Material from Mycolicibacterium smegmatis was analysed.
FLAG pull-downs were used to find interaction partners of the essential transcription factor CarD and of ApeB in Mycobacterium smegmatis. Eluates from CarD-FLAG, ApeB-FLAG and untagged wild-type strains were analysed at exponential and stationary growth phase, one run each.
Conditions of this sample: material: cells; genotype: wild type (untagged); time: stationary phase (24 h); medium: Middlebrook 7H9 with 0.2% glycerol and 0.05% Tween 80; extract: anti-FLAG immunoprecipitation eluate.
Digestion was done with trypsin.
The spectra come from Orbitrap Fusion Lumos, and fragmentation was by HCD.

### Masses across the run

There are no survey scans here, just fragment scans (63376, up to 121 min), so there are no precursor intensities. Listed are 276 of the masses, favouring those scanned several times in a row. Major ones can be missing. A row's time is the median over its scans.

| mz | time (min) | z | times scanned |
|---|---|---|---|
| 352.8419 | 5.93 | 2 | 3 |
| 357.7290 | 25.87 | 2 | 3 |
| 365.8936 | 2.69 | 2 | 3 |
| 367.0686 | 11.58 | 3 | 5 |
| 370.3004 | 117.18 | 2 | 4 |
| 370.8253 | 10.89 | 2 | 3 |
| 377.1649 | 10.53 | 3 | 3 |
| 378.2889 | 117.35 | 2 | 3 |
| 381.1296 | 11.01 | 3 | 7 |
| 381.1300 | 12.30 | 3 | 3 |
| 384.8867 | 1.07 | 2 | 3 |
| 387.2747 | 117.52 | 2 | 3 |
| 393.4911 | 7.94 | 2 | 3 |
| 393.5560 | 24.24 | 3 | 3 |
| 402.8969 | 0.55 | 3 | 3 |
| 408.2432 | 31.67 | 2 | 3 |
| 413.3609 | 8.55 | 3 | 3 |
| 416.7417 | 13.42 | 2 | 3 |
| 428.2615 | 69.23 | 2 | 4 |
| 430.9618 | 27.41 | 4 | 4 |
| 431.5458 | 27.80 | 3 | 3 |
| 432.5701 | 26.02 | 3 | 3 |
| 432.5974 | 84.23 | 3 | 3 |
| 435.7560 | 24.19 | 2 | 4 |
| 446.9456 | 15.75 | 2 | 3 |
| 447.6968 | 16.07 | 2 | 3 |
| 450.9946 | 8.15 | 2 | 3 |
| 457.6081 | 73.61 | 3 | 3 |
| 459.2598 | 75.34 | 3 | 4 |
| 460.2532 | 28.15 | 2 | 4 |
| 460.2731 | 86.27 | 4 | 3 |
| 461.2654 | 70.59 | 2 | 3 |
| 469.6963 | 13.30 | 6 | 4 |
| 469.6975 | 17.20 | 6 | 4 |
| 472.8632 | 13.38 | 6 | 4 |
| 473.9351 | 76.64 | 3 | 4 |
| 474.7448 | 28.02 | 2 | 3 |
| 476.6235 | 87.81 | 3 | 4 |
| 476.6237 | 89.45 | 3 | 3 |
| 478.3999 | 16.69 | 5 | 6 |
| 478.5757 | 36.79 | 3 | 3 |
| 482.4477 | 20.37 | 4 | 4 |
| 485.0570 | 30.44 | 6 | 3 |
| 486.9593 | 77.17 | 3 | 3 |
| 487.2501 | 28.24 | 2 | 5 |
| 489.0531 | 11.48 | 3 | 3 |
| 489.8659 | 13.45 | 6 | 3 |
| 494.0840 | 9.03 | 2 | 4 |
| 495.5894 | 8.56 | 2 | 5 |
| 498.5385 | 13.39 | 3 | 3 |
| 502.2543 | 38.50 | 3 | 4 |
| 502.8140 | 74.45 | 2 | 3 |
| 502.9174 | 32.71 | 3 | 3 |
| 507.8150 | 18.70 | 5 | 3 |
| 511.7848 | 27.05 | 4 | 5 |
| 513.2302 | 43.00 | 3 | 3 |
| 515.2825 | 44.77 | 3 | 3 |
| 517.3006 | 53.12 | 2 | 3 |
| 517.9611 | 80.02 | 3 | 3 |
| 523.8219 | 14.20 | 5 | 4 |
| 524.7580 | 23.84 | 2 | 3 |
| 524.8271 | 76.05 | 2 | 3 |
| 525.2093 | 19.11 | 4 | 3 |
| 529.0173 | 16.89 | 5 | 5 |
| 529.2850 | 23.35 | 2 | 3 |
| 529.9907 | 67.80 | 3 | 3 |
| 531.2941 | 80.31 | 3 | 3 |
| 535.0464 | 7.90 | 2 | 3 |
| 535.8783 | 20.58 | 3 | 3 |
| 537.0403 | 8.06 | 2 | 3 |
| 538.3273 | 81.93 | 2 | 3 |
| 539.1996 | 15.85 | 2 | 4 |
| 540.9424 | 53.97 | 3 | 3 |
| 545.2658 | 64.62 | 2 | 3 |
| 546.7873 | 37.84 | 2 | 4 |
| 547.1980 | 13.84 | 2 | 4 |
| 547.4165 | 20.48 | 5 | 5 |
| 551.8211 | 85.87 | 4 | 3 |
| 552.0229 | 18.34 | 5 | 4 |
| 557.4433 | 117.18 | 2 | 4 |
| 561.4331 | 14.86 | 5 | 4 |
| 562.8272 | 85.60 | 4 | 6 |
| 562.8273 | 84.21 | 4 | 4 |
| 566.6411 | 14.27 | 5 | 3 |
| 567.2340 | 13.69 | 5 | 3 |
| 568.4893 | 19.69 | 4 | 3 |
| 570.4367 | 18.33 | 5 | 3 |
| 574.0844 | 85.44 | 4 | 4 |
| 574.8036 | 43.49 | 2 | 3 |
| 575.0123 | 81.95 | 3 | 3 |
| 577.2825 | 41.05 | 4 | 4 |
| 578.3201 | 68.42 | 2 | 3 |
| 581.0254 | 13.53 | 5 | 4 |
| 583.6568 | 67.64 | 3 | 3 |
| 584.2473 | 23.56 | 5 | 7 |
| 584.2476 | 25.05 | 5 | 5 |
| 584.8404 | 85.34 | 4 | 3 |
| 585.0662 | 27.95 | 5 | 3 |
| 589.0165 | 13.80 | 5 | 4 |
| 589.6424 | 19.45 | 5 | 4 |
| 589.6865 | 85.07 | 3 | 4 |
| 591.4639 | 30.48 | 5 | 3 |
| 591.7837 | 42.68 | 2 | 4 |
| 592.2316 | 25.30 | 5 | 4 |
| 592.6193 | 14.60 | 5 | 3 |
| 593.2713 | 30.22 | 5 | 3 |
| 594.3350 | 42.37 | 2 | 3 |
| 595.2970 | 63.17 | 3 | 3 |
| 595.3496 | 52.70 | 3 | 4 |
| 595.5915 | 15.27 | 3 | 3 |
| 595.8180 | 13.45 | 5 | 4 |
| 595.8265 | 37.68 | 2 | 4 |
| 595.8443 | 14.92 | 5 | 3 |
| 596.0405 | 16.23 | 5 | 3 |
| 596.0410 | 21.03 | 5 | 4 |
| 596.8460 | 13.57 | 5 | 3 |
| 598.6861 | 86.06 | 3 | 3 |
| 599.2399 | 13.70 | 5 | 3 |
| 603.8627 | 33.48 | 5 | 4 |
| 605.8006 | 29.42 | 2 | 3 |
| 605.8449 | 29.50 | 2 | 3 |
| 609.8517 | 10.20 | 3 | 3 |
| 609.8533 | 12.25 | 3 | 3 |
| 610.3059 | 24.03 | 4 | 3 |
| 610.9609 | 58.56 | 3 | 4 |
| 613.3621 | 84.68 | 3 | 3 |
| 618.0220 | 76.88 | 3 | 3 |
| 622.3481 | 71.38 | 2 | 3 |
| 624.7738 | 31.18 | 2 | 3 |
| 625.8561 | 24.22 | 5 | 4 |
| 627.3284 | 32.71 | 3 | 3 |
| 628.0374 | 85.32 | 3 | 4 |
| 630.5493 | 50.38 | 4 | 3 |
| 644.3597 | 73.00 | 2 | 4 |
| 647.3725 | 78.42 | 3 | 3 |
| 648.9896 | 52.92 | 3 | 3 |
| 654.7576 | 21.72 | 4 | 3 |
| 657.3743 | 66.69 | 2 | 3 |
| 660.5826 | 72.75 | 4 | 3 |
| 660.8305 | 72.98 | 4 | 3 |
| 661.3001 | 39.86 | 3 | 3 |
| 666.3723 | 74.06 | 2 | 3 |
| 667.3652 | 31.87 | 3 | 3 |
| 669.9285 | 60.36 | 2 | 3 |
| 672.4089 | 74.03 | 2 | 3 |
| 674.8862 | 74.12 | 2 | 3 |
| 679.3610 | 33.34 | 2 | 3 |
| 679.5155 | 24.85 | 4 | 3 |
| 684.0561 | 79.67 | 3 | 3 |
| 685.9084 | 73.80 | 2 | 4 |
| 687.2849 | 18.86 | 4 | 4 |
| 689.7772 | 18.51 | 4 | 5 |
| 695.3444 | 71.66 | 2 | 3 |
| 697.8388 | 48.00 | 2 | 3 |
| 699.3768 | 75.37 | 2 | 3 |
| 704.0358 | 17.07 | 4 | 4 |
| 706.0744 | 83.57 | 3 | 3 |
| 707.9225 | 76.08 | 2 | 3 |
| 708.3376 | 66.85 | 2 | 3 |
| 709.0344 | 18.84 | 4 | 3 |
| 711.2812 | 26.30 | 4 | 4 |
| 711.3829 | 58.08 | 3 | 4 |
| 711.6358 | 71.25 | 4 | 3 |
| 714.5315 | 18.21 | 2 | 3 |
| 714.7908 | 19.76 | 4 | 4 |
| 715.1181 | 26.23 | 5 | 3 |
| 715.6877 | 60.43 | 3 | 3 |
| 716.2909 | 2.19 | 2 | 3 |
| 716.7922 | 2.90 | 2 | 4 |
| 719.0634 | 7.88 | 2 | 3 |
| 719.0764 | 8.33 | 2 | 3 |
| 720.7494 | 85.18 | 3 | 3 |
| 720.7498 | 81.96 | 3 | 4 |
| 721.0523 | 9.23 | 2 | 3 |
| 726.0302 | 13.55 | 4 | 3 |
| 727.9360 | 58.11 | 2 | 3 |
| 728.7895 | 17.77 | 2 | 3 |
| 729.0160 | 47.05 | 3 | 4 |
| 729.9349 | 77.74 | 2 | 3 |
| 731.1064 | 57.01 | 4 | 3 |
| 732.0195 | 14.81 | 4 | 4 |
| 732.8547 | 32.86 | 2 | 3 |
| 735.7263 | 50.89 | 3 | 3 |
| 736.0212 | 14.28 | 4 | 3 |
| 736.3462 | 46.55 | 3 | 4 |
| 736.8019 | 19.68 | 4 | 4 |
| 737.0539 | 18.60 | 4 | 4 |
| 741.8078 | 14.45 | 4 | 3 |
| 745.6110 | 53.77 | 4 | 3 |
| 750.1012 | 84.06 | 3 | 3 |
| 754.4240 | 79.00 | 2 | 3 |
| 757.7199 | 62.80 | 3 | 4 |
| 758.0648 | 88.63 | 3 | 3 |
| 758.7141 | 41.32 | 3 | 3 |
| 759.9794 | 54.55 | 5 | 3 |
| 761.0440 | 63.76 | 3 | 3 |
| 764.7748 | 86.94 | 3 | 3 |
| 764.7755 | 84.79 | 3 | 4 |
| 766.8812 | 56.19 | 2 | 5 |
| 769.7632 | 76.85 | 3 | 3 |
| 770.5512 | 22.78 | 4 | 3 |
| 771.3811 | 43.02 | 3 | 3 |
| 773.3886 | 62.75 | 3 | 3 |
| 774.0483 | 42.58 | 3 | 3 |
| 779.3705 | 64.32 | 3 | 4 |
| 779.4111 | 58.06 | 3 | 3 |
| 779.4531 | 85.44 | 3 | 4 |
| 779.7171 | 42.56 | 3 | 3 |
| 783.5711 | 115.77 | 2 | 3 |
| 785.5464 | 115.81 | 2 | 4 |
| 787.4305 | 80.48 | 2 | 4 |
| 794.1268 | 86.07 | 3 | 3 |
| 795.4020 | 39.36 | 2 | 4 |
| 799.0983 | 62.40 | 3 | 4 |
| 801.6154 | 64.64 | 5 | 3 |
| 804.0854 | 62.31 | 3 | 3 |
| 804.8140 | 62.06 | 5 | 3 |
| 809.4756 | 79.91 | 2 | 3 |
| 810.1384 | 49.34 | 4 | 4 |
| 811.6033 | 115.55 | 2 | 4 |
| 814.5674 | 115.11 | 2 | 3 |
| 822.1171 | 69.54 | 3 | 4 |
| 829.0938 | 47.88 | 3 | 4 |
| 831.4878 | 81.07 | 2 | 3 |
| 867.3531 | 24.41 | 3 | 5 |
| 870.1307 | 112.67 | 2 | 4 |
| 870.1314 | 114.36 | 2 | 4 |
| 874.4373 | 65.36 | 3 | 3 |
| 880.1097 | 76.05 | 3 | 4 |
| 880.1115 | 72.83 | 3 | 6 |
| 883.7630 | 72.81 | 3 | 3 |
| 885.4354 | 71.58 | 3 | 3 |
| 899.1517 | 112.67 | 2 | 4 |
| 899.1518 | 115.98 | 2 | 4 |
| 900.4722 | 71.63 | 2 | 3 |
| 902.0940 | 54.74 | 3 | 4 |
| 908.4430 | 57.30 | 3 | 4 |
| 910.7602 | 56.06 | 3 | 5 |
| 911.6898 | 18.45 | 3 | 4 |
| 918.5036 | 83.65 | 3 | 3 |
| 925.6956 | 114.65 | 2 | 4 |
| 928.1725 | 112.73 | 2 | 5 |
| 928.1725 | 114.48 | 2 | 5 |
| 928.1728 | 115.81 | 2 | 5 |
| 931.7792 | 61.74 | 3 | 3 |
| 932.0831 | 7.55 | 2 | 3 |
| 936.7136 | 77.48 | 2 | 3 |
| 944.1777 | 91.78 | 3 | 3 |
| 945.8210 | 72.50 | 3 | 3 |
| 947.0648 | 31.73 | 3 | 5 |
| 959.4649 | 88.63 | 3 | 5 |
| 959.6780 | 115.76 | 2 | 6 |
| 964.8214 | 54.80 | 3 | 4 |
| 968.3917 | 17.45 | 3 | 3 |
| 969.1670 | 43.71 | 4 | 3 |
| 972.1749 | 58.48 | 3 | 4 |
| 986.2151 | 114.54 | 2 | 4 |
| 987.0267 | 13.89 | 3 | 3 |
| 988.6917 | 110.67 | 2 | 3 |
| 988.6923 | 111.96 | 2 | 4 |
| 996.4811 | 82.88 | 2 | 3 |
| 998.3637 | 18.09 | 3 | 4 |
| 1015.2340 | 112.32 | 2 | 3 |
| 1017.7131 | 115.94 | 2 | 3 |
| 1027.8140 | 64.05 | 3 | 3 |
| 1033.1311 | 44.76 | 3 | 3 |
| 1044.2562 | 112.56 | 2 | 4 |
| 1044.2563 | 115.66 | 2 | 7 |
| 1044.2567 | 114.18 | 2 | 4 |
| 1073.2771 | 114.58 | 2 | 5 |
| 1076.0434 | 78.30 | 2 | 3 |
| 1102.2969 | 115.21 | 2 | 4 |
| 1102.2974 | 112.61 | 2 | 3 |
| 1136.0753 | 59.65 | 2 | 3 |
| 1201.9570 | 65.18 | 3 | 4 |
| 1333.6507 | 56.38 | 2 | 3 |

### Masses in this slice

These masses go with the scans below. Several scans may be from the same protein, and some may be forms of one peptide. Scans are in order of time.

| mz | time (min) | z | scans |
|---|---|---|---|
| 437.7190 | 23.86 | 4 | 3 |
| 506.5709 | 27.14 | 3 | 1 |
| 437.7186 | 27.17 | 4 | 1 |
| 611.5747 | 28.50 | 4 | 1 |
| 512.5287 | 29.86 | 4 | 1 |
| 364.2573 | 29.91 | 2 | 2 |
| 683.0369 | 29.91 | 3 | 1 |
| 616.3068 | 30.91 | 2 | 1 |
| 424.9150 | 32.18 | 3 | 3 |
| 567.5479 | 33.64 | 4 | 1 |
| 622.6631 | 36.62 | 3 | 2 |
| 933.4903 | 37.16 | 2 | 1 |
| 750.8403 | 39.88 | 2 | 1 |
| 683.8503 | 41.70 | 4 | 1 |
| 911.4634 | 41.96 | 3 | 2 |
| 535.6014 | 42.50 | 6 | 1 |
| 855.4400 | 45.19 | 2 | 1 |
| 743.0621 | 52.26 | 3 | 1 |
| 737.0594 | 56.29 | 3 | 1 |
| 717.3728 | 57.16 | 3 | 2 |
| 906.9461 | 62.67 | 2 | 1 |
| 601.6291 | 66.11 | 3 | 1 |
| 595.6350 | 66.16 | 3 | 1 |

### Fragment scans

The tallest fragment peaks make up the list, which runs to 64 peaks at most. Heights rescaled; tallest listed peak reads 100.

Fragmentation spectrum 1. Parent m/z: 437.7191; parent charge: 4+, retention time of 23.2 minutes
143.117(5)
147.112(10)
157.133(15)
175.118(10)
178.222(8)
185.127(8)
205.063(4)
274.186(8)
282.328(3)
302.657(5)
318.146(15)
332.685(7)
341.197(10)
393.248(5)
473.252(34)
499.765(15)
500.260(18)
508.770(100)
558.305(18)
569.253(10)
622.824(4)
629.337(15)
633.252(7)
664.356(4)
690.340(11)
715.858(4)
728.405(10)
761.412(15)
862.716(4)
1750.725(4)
Likeliest peptide: M(ox)GLADEVATYHRVNR
Confidence: very strong, 99%
From: Geranylgeranyl reductase (MSMEI_0998, I7G7T9)
Assigned peaks: 157.133 [internal LA-CO], 175.118 [y1+], 185.127 [internal LA], 205.063 [b2+], 318.146 [b3+], 332.685 [y5-NH3++], 341.197 [y5++], 473.252 [y7++], 499.765 [y8-H2O++], 500.260 [y8-NH3++], 508.770 [y8++], 558.305 [y9++], 569.253 [b6-CH4SO+], 622.824 [y10++], 633.252 [b6+], 664.356 [y5-NH3+], 715.858 [y12++]

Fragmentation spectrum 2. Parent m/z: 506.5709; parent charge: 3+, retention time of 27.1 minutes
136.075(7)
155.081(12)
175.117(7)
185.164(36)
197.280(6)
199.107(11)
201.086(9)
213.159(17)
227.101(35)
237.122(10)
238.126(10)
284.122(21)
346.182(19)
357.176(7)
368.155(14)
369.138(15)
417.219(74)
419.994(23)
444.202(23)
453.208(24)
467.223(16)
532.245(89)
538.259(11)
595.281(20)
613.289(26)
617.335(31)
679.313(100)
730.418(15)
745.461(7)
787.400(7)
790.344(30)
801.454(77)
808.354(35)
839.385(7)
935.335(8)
Likeliest peptide: QGAEVAGPEFDANGR
Confidence: very strong, 99%
From: Geranylgeranyl reductase (MSMEI_0998, I7G7T9)
Assigned peaks: 155.081 [internal GP], 175.117 [y1+], 199.107 [internal PE-CO], 201.086 [internal AE], 227.101 [internal PE], 284.122 [internal GPE], 346.182 [y3+], 357.176 [internal GAEV], 368.155 [b4-H2O+], 369.138 [b4-NH3+], 417.219 [y4+], 444.202 [y8-H2O++], 453.208 [y8++], 467.223 [b5-H2O+], 532.245 [y5+], 538.259 [b6-H2O+], 595.281 [b7-H2O+], 613.289 [b7+], 679.313 [y6+], 790.344 [y7-H2O+], 808.354 [y7+], 839.385 [b9+]

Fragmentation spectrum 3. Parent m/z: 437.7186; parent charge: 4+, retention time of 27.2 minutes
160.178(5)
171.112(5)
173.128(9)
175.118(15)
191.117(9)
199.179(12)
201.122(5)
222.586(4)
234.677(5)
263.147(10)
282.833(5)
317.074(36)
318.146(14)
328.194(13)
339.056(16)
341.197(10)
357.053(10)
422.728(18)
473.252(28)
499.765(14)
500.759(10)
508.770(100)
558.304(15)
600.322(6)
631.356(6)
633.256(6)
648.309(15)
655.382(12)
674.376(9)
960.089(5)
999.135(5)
Same precursor as scan 1, but 4 min later. Shared peaks include that scan's b3+, b6+, y1+, y5++, y7++, y8++ and y9++.
Likeliest peptide: M(ox)GLADEVATYHRVNR
Confidence: very strong, 99%
From: Geranylgeranyl reductase (MSMEI_0998, I7G7T9)
Assigned peaks: 171.112 [internal GL], 175.118 [y1+], 318.146 [b3+], 341.197 [y5++], 422.728 [y6++], 473.252 [y7++], 499.765 [y8-H2O++], 508.770 [y8++], 558.304 [y9++], 633.256 [b6+]

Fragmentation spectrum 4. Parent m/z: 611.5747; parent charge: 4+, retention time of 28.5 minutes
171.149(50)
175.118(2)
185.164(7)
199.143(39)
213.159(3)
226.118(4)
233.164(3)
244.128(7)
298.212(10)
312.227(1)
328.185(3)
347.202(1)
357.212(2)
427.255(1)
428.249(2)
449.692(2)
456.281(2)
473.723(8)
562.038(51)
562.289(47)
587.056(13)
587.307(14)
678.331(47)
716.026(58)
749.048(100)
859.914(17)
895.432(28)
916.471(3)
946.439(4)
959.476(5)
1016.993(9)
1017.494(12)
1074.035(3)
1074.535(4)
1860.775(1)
Likeliest peptide: VVVLDKAEFPRDKPC(cam)GDGLTAR
Confidence: strong, 90%
From: Geranylgeranyl reductase (MSMEI_0998, I7G7T9)
Assigned peaks: 171.149 [a2+], 175.118 [y1+], 185.164 [internal VL-CO], 199.143 [b2+], 213.159 [internal VL], 244.128 [internal DK], 298.212 [b3+], 312.227 [internal VVL], 328.185 [internal VLD], 347.202 [y3+], 357.212 [internal LDK], 427.255 [internal VVLD], 428.249 [internal LDKA], 456.281 [internal VLDK], 473.723 [y9++], 562.038 [y20++++], 562.289 [y20++++ isotope], 678.331 [y18+++], 716.026 [y19+++], 749.048 [y20+++], 859.914 [y15++], 895.432 [y16++], 946.439 [y9+], 959.476 [y17++], 1016.993 [y18++], 1017.494 [y18++ isotope], 1074.535 [y10+]

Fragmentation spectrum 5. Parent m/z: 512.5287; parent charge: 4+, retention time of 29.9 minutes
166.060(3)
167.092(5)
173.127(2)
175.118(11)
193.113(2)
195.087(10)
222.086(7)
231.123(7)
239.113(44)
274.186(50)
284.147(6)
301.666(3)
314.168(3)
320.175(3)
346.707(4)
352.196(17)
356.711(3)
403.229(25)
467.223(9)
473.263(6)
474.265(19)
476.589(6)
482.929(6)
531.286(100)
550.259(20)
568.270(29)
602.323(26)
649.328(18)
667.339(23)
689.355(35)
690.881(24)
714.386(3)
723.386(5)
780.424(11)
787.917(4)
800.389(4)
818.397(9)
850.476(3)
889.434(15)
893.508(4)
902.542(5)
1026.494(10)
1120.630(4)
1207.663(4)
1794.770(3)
Likeliest peptide: THLDTVLLKHAESAGAEVR
Confidence: very strong, 99%
From: Geranylgeranyl reductase (MSMEI_0998, I7G7T9)
Assigned peaks: 175.118 [y1+], 193.113 [y3-H2O++], 239.113 [b2+], 274.186 [y2+], 301.666 [y6++], 352.196 [b3+], 403.229 [y3+], 467.223 [b4+], 474.265 [y4+], 531.286 [y5+], 550.259 [b5-H2O+], 568.270 [b5+], 602.323 [y6+], 649.328 [b6-H2O+], 667.339 [b6+], 689.355 [y7+], 690.881 [y13++], 714.386 [b13-H2O++], 723.386 [b13++], 780.424 [b7+], 800.389 [y8-H2O+], 818.397 [y8+], 889.434 [y9+], 893.508 [b8+], 1026.494 [y10+]

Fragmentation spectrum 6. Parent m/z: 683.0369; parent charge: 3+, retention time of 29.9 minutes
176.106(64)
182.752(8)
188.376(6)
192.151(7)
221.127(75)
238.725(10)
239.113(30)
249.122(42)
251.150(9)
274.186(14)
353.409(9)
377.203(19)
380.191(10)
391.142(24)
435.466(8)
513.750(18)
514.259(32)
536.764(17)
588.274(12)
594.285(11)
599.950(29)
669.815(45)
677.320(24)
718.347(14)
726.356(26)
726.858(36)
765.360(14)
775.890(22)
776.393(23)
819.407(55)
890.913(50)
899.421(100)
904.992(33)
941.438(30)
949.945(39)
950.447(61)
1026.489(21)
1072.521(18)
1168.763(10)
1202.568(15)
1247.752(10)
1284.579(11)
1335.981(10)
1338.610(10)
The same neutral mass as scan 5, at another charge and at about the same time. Shared peaks include that scan's b2+, y2+ and y10+.
Likeliest peptide: THLDTVLLKHAESAGAEVR
Confidence: weak, 60%
Could also be: anything else [weak, 40%]
From: Geranylgeranyl reductase (MSMEI_0998, I7G7T9), if the peptide is right
Assigned peaks: 239.113 [b2+], 274.186 [y2+], 513.750 [y10++], 514.259 [y5-NH3+], 904.992 [y17++], 1026.489 [y10+]

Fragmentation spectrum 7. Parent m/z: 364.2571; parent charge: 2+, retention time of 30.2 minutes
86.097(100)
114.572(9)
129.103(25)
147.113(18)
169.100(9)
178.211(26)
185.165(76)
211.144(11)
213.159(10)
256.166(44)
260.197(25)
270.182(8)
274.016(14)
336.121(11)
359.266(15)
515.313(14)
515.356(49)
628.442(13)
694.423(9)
Likeliest peptide: VIGVVLK
Confidence: very strong, 99%
From: Geranylgeranyl reductase (MSMEI_0998, I7G7T9)
Assigned peaks: 86.097 [imm(L/I)], 129.103 [y1-H2O+], 147.113 [y1+], 185.165 [a2+], 213.159 [b2+], 256.166 [internal GVV], 260.197 [y2+], 270.182 [b3+], 359.266 [y3+], 515.356 [y5+], 628.442 [y6+]

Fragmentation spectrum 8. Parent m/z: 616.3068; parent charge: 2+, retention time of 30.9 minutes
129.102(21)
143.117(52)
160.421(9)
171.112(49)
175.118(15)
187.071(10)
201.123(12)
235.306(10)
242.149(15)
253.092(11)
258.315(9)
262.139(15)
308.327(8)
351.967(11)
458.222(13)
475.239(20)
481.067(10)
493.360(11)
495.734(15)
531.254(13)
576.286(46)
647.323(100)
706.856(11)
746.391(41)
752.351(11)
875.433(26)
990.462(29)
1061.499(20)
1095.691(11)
Likeliest peptide: GLADEVATYHR
Confidence: very strong, 99%
From: Geranylgeranyl reductase (MSMEI_0998, I7G7T9)
Assigned peaks: 143.117 [a2+], 171.112 [b2+], 175.118 [y1+], 187.071 [internal AD], 242.149 [b3+], 475.239 [y3+], 495.734 [y8++], 531.254 [y9++], 576.286 [y4+], 647.323 [y5+], 746.391 [y6+], 875.433 [y7+], 990.462 [y8+], 1061.499 [y9+]

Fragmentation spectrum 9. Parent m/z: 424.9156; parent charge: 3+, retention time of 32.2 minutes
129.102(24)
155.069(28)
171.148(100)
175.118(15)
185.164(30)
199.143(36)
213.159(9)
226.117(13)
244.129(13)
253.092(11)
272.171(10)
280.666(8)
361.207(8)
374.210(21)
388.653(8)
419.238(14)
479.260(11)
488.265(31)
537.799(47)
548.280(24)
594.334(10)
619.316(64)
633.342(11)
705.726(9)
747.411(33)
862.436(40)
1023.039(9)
Against scan 4, the neutral mass is about 1170.54 Da lighter. Recurring here: scan 4's b2+ and y1+. Shifted by that mass, divided by the ion's charge: scan 4's y17++ to 374.210 (y6++ here).
Likeliest peptide: VVVLDKAEFPR
Confidence: very strong, 99%
From: Geranylgeranyl reductase (MSMEI_0998, I7G7T9)
Assigned peaks: 171.148 [a2+], 175.118 [y1+], 185.164 [internal VL-CO], 199.143 [b2+], 213.159 [internal VL], 244.129 [internal DK], 272.171 [y2+], 374.210 [y6++], 419.238 [y3+], 479.260 [y8-H2O++], 488.265 [y8++], 537.799 [y9++], 548.280 [y4+], 619.316 [y5+], 747.411 [y6+], 862.436 [y7+]

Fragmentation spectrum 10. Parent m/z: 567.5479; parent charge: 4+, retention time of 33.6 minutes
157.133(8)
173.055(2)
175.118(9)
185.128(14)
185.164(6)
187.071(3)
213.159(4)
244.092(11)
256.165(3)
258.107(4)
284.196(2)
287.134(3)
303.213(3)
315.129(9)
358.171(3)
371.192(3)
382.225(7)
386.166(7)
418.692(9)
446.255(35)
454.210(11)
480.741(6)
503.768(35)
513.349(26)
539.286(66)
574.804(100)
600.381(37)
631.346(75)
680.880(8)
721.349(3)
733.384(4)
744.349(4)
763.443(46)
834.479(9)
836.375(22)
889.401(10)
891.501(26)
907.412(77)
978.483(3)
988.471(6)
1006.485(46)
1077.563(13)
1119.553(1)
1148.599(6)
Likeliest peptide: SGEKVYGDAVIAADGAYSPIKR
Confidence: very strong, 99%
From: Geranylgeranyl reductase (MSMEI_0998, I7G7T9)
Assigned peaks: 157.133 [internal IA-CO], 173.055 [internal GD], 175.118 [y1+], 185.128 [internal IA], 185.164 [internal VI-CO], 187.071 [internal GE], 213.159 [internal VI], 244.092 [internal GDA], 256.165 [internal IAA], 258.107 [internal AAD], 284.196 [internal AVI], 303.213 [y2+], 315.129 [internal AADG], 371.192 [internal IAAD], 382.225 [y6++], 418.692 [b8++], 446.255 [y8++], 454.210 [b9++], 503.768 [y9++], 513.349 [y4+], 539.286 [y10++], 574.804 [y11++], 600.381 [y5+], 631.346 [y12++], 680.880 [y13++], 721.349 [b7+], 744.349 [b16-NH3++], 763.443 [y6+], 834.479 [y7+], 836.375 [b8+], 889.401 [b9-H2O+], 891.501 [y8+], 907.412 [b9+], 978.483 [a10+], 988.471 [b10-H2O+], 1006.485 [b10+], 1077.563 [y10+], 1148.599 [y11+]

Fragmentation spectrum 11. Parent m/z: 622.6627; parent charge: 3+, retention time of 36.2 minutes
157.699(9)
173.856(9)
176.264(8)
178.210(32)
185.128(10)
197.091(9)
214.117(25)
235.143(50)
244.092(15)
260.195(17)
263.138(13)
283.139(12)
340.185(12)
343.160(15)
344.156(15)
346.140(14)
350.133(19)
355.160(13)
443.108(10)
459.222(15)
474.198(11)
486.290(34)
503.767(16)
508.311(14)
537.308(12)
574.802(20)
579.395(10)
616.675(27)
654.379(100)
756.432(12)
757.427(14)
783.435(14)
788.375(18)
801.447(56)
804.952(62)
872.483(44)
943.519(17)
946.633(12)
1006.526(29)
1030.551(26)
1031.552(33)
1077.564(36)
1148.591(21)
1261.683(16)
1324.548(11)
Against scan 10, the neutral mass is about 401.20 Da lighter. Recurring here: scan 10's y9++, y10+, y11+ and y11++.
Likeliest peptide: VYGDAVIAADGAYSPIKR
Confidence: strong, 90%
From: Geranylgeranyl reductase (MSMEI_0998, I7G7T9)
Assigned peaks: 235.143 [a2+], 244.092 [internal GDA], 263.138 [b2+], 343.160 [internal GDAV], 503.767 [y9++], 574.802 [y11++], 1006.526 [y9+], 1077.564 [y10+], 1148.591 [y11+], 1261.683 [y12+]

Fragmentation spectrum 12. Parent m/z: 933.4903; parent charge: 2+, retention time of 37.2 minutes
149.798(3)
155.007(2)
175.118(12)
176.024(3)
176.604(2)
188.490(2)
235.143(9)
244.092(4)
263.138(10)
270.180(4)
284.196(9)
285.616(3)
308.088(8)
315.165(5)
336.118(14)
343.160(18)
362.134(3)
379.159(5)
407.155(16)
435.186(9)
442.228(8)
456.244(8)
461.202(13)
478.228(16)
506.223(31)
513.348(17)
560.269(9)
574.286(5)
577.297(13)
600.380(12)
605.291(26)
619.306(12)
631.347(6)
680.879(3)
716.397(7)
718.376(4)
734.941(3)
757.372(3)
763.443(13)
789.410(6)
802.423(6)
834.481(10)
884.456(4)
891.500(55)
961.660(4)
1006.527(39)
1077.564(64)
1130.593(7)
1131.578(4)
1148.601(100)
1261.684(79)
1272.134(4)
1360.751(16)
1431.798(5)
The same neutral mass as scan 11, at another charge. The peaks in common include scan 11's b2+, y9+, y10+, y11+ and y12+.
Likeliest peptide: VYGDAVIAADGAYSPIKR
Confidence: very strong, 99%
From: Geranylgeranyl reductase (MSMEI_0998, I7G7T9)
Assigned peaks: 175.118 [y1+], 235.143 [a2+], 244.092 [internal GDA], 263.138 [b2+], 284.196 [internal AVI], 336.118 [internal YGD], 343.160 [internal GDAV], 379.159 [internal GAYS], 407.155 [internal YGDA], 435.186 [b4+], 478.228 [a5+], 506.223 [b5+], 513.348 [y4+], 577.297 [a6+], 600.380 [y5+], 605.291 [b6+], 631.347 [y12++], 680.879 [y13++], 716.397 [y14++], 718.376 [b7+], 763.443 [y6+], 789.410 [b8+], 802.423 [y16++], 834.481 [y7+], 891.500 [y8+], 1006.527 [y9+], 1077.564 [y10+], 1130.593 [y11-H2O+], 1131.578 [y11-NH3+], 1148.601 [y11+], 1261.684 [y12+], 1360.751 [y13+], 1431.798 [y14+]

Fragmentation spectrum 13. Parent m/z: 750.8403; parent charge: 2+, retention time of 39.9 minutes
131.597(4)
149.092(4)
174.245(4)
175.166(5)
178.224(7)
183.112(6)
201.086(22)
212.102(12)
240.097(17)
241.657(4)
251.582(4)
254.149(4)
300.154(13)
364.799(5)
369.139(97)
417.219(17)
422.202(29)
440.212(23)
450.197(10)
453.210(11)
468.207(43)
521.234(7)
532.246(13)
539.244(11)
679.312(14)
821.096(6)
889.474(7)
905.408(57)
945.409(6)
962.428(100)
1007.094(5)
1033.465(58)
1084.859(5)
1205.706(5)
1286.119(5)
Relative to scan 2, this peptide measures about 17.02 Da lighter. The peaks in common include scan 2's y4+, y5+, y6+ and y8++.
Likeliest peptide: (pyro)-QGAEVAGPEFDANGR
Confidence: very strong, 99%
From: Geranylgeranyl reductase (MSMEI_0998, I7G7T9)
Assigned peaks: 201.086 [internal AE], 212.102 [a3+], 240.097 [b3+], 300.154 [internal AEV], 369.139 [b4+], 417.219 [y4+], 440.212 [a5+], 450.197 [b5-H2O+], 453.210 [y8++], 468.207 [b5+], 521.234 [b6-H2O+], 532.246 [y5+], 539.244 [b6+], 679.312 [y6+], 905.408 [y8+], 945.409 [y9-NH3+], 962.428 [y9+], 1033.465 [y10+]

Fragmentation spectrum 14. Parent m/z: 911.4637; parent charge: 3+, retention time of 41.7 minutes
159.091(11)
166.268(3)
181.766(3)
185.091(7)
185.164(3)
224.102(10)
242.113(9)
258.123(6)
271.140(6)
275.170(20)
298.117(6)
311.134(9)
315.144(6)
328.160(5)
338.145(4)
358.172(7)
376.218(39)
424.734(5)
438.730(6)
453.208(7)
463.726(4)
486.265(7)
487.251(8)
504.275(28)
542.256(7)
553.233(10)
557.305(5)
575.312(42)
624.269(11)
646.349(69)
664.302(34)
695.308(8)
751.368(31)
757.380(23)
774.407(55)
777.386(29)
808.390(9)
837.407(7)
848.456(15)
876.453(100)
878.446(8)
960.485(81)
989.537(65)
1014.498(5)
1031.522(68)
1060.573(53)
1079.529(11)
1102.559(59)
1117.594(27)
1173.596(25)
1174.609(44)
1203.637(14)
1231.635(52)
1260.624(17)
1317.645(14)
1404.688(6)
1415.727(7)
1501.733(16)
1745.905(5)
Likeliest peptide: TQRYDLVIAGGGPSGSAAAWQAAQTGAK
Confidence: very strong, 99%
From: Geranylgeranyl reductase (MSMEI_0998, I7G7T9)
Assigned peaks: 159.091 [imm(W)], 185.091 [internal PS], 224.102 [internal GPS-H2O], 242.113 [internal GPS], 258.123 [internal AW], 271.140 [internal QAA], 275.170 [y3+], 315.144 [internal WQ], 358.172 [internal AQTG], 376.218 [y4+], 438.730 [b7++], 486.265 [y5-H2O+], 487.251 [y5-NH3+], 504.275 [y5+], 557.305 [y6-H2O+], 575.312 [y6+], 646.349 [y7+], 664.302 [b5+], 751.368 [y16++], 757.380 [y8-NH3+], 774.407 [y8+], 777.386 [b6+], 808.390 [y18++], 848.456 [a7+], 876.453 [b7+], 960.485 [y9+], 989.537 [b8+], 1014.498 [y10-NH3+], 1031.522 [y10+], 1060.573 [b9+], 1079.529 [b22++], 1102.559 [y11+], 1117.594 [b10+], 1173.596 [y12+], 1174.609 [b11+], 1203.637 [a12+], 1231.635 [b12+], 1260.624 [y13+], 1317.645 [y14+], 1404.688 [y15+], 1415.727 [b14+], 1501.733 [y16+]

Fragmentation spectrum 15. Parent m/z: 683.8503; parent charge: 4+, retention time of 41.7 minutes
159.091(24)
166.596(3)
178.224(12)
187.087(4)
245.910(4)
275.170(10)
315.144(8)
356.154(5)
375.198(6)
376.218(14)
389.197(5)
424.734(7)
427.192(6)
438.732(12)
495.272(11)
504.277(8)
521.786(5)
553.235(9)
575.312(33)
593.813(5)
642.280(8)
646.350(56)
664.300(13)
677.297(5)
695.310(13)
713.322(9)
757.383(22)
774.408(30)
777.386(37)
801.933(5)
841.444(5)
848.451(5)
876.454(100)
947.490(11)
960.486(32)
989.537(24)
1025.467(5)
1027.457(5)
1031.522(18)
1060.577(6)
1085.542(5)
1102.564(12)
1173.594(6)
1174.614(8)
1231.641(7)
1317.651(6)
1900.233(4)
Same neutral mass as scan 14, in a different charge state and at about the same time. Recurring here: scan 14's y6+, y7+, y8+, y9+, y10+, y11+, y12+ and y14+.
Likeliest peptide: TQRYDLVIAGGGPSGSAAAWQAAQTGAK
Confidence: very strong, 99%
From: Geranylgeranyl reductase (MSMEI_0998, I7G7T9)
Assigned peaks: 159.091 [imm(W)], 275.170 [y3+], 315.144 [internal WQ], 376.218 [y4+], 389.197 [b6++], 438.732 [b7++], 495.272 [b8++], 504.277 [y5+], 521.786 [b9-H2O++], 575.312 [y6+], 646.350 [y7+], 664.300 [b5+], 757.383 [y8-NH3+], 774.408 [y8+], 777.386 [b6+], 876.454 [b7+], 960.486 [y9+], 989.537 [b8+], 1031.522 [y10+], 1060.577 [b9+], 1085.542 [y11-NH3+], 1102.564 [y11+], 1173.594 [y12+], 1174.614 [b11+], 1231.641 [b12+], 1317.651 [y14+]

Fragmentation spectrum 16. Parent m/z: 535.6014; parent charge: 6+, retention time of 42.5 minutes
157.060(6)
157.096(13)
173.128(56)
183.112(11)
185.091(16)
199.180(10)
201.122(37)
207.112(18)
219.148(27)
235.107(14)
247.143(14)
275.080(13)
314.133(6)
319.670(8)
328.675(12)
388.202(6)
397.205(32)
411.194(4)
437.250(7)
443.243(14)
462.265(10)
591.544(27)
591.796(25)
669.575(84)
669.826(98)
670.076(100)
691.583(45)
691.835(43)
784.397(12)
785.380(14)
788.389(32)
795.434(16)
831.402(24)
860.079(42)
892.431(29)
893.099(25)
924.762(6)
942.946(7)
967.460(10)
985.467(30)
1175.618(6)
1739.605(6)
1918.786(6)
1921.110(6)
Likeliest peptide: VTVFSPSEWELSFPRRPGMPDHGHTVSR
Confidence: weak, 60%
Could also be: anything else [weak, 40%]
From: Geranylgeranyl reductase (MSMEI_0998, I7G7T9), if the peptide is right
Assigned peaks: 173.128 [a2+], 183.112 [b2-H2O+], 201.122 [b2+], 314.133 [internal PSE], 319.670 [y6-H2O++], 328.675 [y6++], 388.202 [y7-H2O++], 397.205 [y7++], 462.265 [y4+], 860.079 [y22+++], 892.431 [y23+++]

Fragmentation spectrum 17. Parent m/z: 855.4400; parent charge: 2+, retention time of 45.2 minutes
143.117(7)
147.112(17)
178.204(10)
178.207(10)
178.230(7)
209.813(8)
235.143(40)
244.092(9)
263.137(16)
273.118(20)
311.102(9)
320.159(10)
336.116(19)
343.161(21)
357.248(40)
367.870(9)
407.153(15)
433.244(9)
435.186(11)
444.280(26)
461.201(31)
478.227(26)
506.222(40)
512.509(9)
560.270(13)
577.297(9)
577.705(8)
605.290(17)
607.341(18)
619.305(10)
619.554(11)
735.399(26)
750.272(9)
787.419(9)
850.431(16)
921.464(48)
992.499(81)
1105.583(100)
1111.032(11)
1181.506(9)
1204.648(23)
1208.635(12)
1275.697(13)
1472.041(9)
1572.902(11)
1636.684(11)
Compared with scan 12, the neutral mass is about 156.10 Da lighter. Recurring here: scan 12's b2+, b4+, b5+ and b6+. Shifted by that mass: scan 12's y4+ to 357.248 (y3+ here), y5+ to 444.280 (y4+ here), y6+ to 607.341 (y5+ here), y8+ to 735.399 (y7+ here), y9+ to 850.431 (y8+ here).
Likeliest peptide: VYGDAVIAADGAYSPIK
Confidence: very strong, 99%
From: Geranylgeranyl reductase (MSMEI_0998, I7G7T9)
Assigned peaks: 147.112 [y1+], 235.143 [a2+], 244.092 [internal GDA], 263.137 [b2+], 320.159 [b3+], 336.116 [internal YGD], 343.161 [internal GDAV], 357.248 [y3+], 407.153 [internal YGDA], 435.186 [b4+], 444.280 [y4+], 478.227 [a5+], 506.222 [b5+], 577.297 [a6+], 605.290 [b6+], 607.341 [y5+], 735.399 [y7+], 850.431 [y8+], 921.464 [y9+], 992.499 [y10+], 1105.583 [y11+], 1204.648 [y12+], 1275.697 [y13+]

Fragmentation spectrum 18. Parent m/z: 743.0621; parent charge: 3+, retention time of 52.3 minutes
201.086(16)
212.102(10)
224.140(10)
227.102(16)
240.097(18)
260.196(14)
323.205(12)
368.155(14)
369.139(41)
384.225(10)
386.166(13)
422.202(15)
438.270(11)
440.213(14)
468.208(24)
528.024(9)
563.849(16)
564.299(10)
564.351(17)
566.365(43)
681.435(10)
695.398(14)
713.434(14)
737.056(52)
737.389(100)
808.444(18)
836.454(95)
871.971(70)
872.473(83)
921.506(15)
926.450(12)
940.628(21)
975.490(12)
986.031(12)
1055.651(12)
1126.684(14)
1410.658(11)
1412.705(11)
Likeliest peptide: QGAEVAGPEFDAN(deam)GRVIGVVLK
Confidence: strong, 90%
From: Geranylgeranyl reductase (MSMEI_0998, I7G7T9)
Assigned peaks: 201.086 [internal AE], 227.102 [internal PE], 240.097 [b3-NH3+], 260.196 [y2+], 368.155 [b4-H2O+], 369.139 [b4-NH3+], 386.166 [b4+], 468.208 [b5-NH3+], 563.849 [y11++], 564.351 [y11++ isotope], 737.056 [precursor-H2O+++], 737.389 [precursor-NH3+++], 836.454 [y16++], 871.971 [y17++], 872.473 [y17++ isotope], 921.506 [y18++], 926.450 [b19-NH3++], 940.628 [y9+], 975.490 [b20-H2O++], 986.031 [y19++], 1055.651 [y10+], 1126.684 [y11+]

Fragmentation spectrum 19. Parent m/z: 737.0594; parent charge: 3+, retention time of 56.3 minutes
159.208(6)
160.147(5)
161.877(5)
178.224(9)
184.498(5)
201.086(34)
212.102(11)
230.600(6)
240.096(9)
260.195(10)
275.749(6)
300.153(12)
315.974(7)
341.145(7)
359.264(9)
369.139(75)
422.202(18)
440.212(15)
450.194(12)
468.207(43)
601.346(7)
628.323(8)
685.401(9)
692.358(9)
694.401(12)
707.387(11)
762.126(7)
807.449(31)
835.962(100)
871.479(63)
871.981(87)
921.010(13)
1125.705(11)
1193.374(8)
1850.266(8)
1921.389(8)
Against scan 13, this peptide measures about 708.49 Da heavier. Shared peaks include that scan's b3+, b4+ and b5+. Shifted by that mass, divided by the ion's charge: scan 13's y4+ to 1125.705 (y11+ here), y8++ to 807.449 (y15++ here).
Likeliest peptide: (pyro)-QGAEVAGPEFDANGRVIGVVLK
Confidence: strong, 90%
From: Geranylgeranyl reductase (MSMEI_0998, I7G7T9)
Assigned peaks: 201.086 [internal AE], 212.102 [a3+], 240.096 [b3+], 260.195 [y2+], 300.153 [internal AEV], 341.145 [a4+], 359.264 [y3+], 369.139 [b4+], 440.212 [a5+], 450.194 [b5-H2O+], 468.207 [b5+], 685.401 [y13-H2O++], 694.401 [y13++], 807.449 [y15++], 835.962 [y16++], 871.479 [y17++], 871.981 [y17++ isotope], 921.010 [y18++], 1125.705 [y11+]

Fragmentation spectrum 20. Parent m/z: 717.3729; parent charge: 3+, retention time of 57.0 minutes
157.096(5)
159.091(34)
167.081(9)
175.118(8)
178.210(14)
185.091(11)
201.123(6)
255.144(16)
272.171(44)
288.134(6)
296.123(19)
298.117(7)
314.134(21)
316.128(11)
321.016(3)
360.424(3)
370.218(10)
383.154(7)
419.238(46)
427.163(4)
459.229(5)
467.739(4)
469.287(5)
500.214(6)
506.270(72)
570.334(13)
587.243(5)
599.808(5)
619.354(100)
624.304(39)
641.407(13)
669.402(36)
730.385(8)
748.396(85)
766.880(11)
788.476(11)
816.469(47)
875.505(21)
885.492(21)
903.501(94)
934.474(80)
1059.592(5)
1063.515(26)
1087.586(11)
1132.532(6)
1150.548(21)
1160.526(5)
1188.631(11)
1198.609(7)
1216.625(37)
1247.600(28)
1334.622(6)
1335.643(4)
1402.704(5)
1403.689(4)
Likeliest peptide: VNRVTVFSPSEWELSFPR
Confidence: very strong, 99%
From: Geranylgeranyl reductase (MSMEI_0998, I7G7T9)
Assigned peaks: 157.096 [internal SP-CO], 159.091 [imm(W)], 167.081 [internal SP-H2O], 175.118 [y1+], 185.091 [internal SP], 201.123 [internal VT], 255.144 [y2-NH3+], 272.171 [y2+], 288.134 [internal EW-CO], 296.123 [internal PSE-H2O], 298.117 [internal EW-H2O], 314.134 [internal PSE], 316.128 [internal EW], 370.218 [b3+], 419.238 [y3+], 459.229 [y7-NH3++], 467.739 [y7++], 469.287 [b4+], 500.214 [internal PSEW], 506.270 [y4+], 570.334 [b5+], 599.808 [b11-H2O++], 619.354 [y5+], 624.304 [y10++], 641.407 [a6+], 669.402 [b6+], 730.385 [y6-H2O+], 748.396 [y6+], 788.476 [a7+], 816.469 [b7+], 875.505 [a8+], 885.492 [b8-H2O+], 903.501 [b8+], 934.474 [y7+], 1059.592 [a10+], 1063.515 [y8+], 1087.586 [b10+], 1132.532 [y9-H2O+], 1150.548 [y9+], 1188.631 [a11+], 1198.609 [b11-H2O+], 1216.625 [b11+], 1247.600 [y10+], 1334.622 [y11+], 1402.704 [b12+]

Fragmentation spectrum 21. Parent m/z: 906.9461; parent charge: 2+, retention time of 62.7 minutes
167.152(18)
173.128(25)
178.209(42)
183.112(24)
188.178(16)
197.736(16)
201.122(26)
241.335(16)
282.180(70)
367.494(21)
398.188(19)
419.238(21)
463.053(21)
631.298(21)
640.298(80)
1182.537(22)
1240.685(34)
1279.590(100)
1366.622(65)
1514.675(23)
Likeliest peptide: VTVFSPSEW(diox)ELSFPR
Confidence: very weak, 35%
Could also be: anything else [moderate, 65%]
From: Geranylgeranyl reductase (MSMEI_0998, I7G7T9), if the peptide is right
Assigned peaks: 173.128 [a2+], 183.112 [b2-H2O+], 201.122 [b2+], 282.180 [b3-H2O+], 419.238 [y3+], 631.298 [y10-H2O++], 640.298 [y10++], 1182.537 [y9+], 1279.590 [y10+], 1366.622 [y11+]

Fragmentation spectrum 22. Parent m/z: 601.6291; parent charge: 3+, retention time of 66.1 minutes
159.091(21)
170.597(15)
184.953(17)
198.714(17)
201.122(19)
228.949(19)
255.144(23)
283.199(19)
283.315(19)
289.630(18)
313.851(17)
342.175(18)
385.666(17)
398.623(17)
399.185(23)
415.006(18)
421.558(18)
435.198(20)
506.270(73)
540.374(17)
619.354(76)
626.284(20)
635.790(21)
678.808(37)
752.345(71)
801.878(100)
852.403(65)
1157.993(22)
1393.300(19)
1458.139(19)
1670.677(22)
Likeliest peptide: VTVFSPSEWELSFPR plus a sodium ion in place of a proton (+21.982 Da), site not determined
Confidence: weak, 40%
Could also be: anything else [weak, 60%]
From: Geranylgeranyl reductase (MSMEI_0998, I7G7T9), if the peptide is right
Assigned peaks: 159.091 [imm(W)], 201.122 [b2+], 255.144 [y2-NH3+], 506.270 [y4+], 619.354 [y5+], 626.284 [y10-H2O++], 678.808 [y11++], 752.345 [y12++], 801.878 [y13++], 852.403 [y14++]

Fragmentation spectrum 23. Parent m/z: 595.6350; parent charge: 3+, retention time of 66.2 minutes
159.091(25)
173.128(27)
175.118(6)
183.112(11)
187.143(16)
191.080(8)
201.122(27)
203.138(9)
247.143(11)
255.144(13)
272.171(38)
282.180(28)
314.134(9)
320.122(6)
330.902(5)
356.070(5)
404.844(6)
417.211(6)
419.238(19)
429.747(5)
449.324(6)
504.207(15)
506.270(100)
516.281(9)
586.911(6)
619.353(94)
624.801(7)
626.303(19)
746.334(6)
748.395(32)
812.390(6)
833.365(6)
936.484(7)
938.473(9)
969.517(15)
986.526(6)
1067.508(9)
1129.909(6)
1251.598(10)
Relative to scan 20, the neutral mass is about 365.21 Da lighter. Shared peaks include that scan's y1+, y2+, y3+, y4+, y5+ and y6+.
Likeliest peptide: VTVFSPSEW(kyn)ELSFPR
Confidence: strong, 90%
From: Geranylgeranyl reductase (MSMEI_0998, I7G7T9)
Assigned peaks: 159.091 [imm(W)], 173.128 [a2+], 175.118 [y1+], 183.112 [b2-H2O+], 201.122 [b2+], 247.143 [internal VF], 255.144 [y2-NH3+], 272.171 [y2+], 282.180 [b3-H2O+], 314.134 [internal PSE], 320.122 [internal EW(kyn)], 419.238 [y3+], 504.207 [internal PSEW(kyn)], 506.270 [y4+], 516.281 [b5-H2O+], 619.353 [y5+], 626.303 [y10++], 746.334 [internal PSEW(kyn)EL], 748.395 [y6+], 938.473 [y7+], 1067.508 [y8+], 1251.598 [y10+]

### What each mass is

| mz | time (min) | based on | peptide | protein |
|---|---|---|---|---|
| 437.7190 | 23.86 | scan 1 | M(ox)GLADEVATYHRVNR | Geranylgeranyl reductase (I7G7T9) |
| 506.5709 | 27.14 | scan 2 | QGAEVAGPEFDANGR | Geranylgeranyl reductase (I7G7T9) |
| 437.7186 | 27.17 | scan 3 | M(ox)GLADEVATYHRVNR | Geranylgeranyl reductase (I7G7T9) |
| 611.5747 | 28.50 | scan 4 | VVVLDKAEFPRDKPC(cam)GDGLTAR | Geranylgeranyl reductase (I7G7T9) |
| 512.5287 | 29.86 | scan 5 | THLDTVLLKHAESAGAEVR | Geranylgeranyl reductase (I7G7T9) |
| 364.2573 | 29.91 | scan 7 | VIGVVLK | Geranylgeranyl reductase (I7G7T9) |
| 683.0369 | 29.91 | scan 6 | THLDTVLLKHAESAGAEVR (uncertain) | Geranylgeranyl reductase (I7G7T9), if the peptide is right |
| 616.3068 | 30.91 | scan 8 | GLADEVATYHR | Geranylgeranyl reductase (I7G7T9) |
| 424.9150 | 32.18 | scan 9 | VVVLDKAEFPR | Geranylgeranyl reductase (I7G7T9) |
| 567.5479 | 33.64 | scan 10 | SGEKVYGDAVIAADGAYSPIKR | Geranylgeranyl reductase (I7G7T9) |
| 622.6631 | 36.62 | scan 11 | VYGDAVIAADGAYSPIKR | Geranylgeranyl reductase (I7G7T9) |
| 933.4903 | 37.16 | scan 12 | VYGDAVIAADGAYSPIKR | Geranylgeranyl reductase (I7G7T9) |
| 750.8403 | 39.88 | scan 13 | (pyro)-QGAEVAGPEFDANGR | Geranylgeranyl reductase (I7G7T9) |
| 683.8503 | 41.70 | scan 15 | TQRYDLVIAGGGPSGSAAAWQAAQTGAK | Geranylgeranyl reductase (I7G7T9) |
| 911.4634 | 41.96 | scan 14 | TQRYDLVIAGGGPSGSAAAWQAAQTGAK | Geranylgeranyl reductase (I7G7T9) |
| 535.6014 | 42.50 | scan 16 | VTVFSPSEWELSFPRRPGMPDHGHTVSR (uncertain) | Geranylgeranyl reductase (I7G7T9), if the peptide is right |
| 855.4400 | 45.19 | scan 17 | VYGDAVIAADGAYSPIK | Geranylgeranyl reductase (I7G7T9) |
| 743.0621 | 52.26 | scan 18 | QGAEVAGPEFDAN(deam)GRVIGVVLK | Geranylgeranyl reductase (I7G7T9) |
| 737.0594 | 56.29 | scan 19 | (pyro)-QGAEVAGPEFDANGRVIGVVLK | Geranylgeranyl reductase (I7G7T9) |
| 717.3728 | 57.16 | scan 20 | VNRVTVFSPSEWELSFPR | Geranylgeranyl reductase (I7G7T9) |
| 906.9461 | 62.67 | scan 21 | VTVFSPSEW(diox)ELSFPR (only a guess) | Geranylgeranyl reductase (I7G7T9), if the peptide is right |
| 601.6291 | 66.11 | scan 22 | VTVFSPSEWELSFPR plus a sodium ion in place of a proton (+21.982 Da), site not determined (only a guess) | Geranylgeranyl reductase (I7G7T9), if the peptide is right |
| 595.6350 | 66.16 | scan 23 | VTVFSPSEW(kyn)ELSFPR | Geranylgeranyl reductase (I7G7T9) |

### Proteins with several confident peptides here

- Scans 1, 2, 3, 4, 5, 7, 8, 9, 10, 11, 12, 13, 14, 15, 17, 18, 19, 20 and 23: 14 peptides of Geranylgeranyl reductase (MSMEI_0998, I7G7T9). These scans cover residues 2-51, 59-88 and 102-164 of its 395 residues. Scans 6, 16, 21 and 22 may belong here too.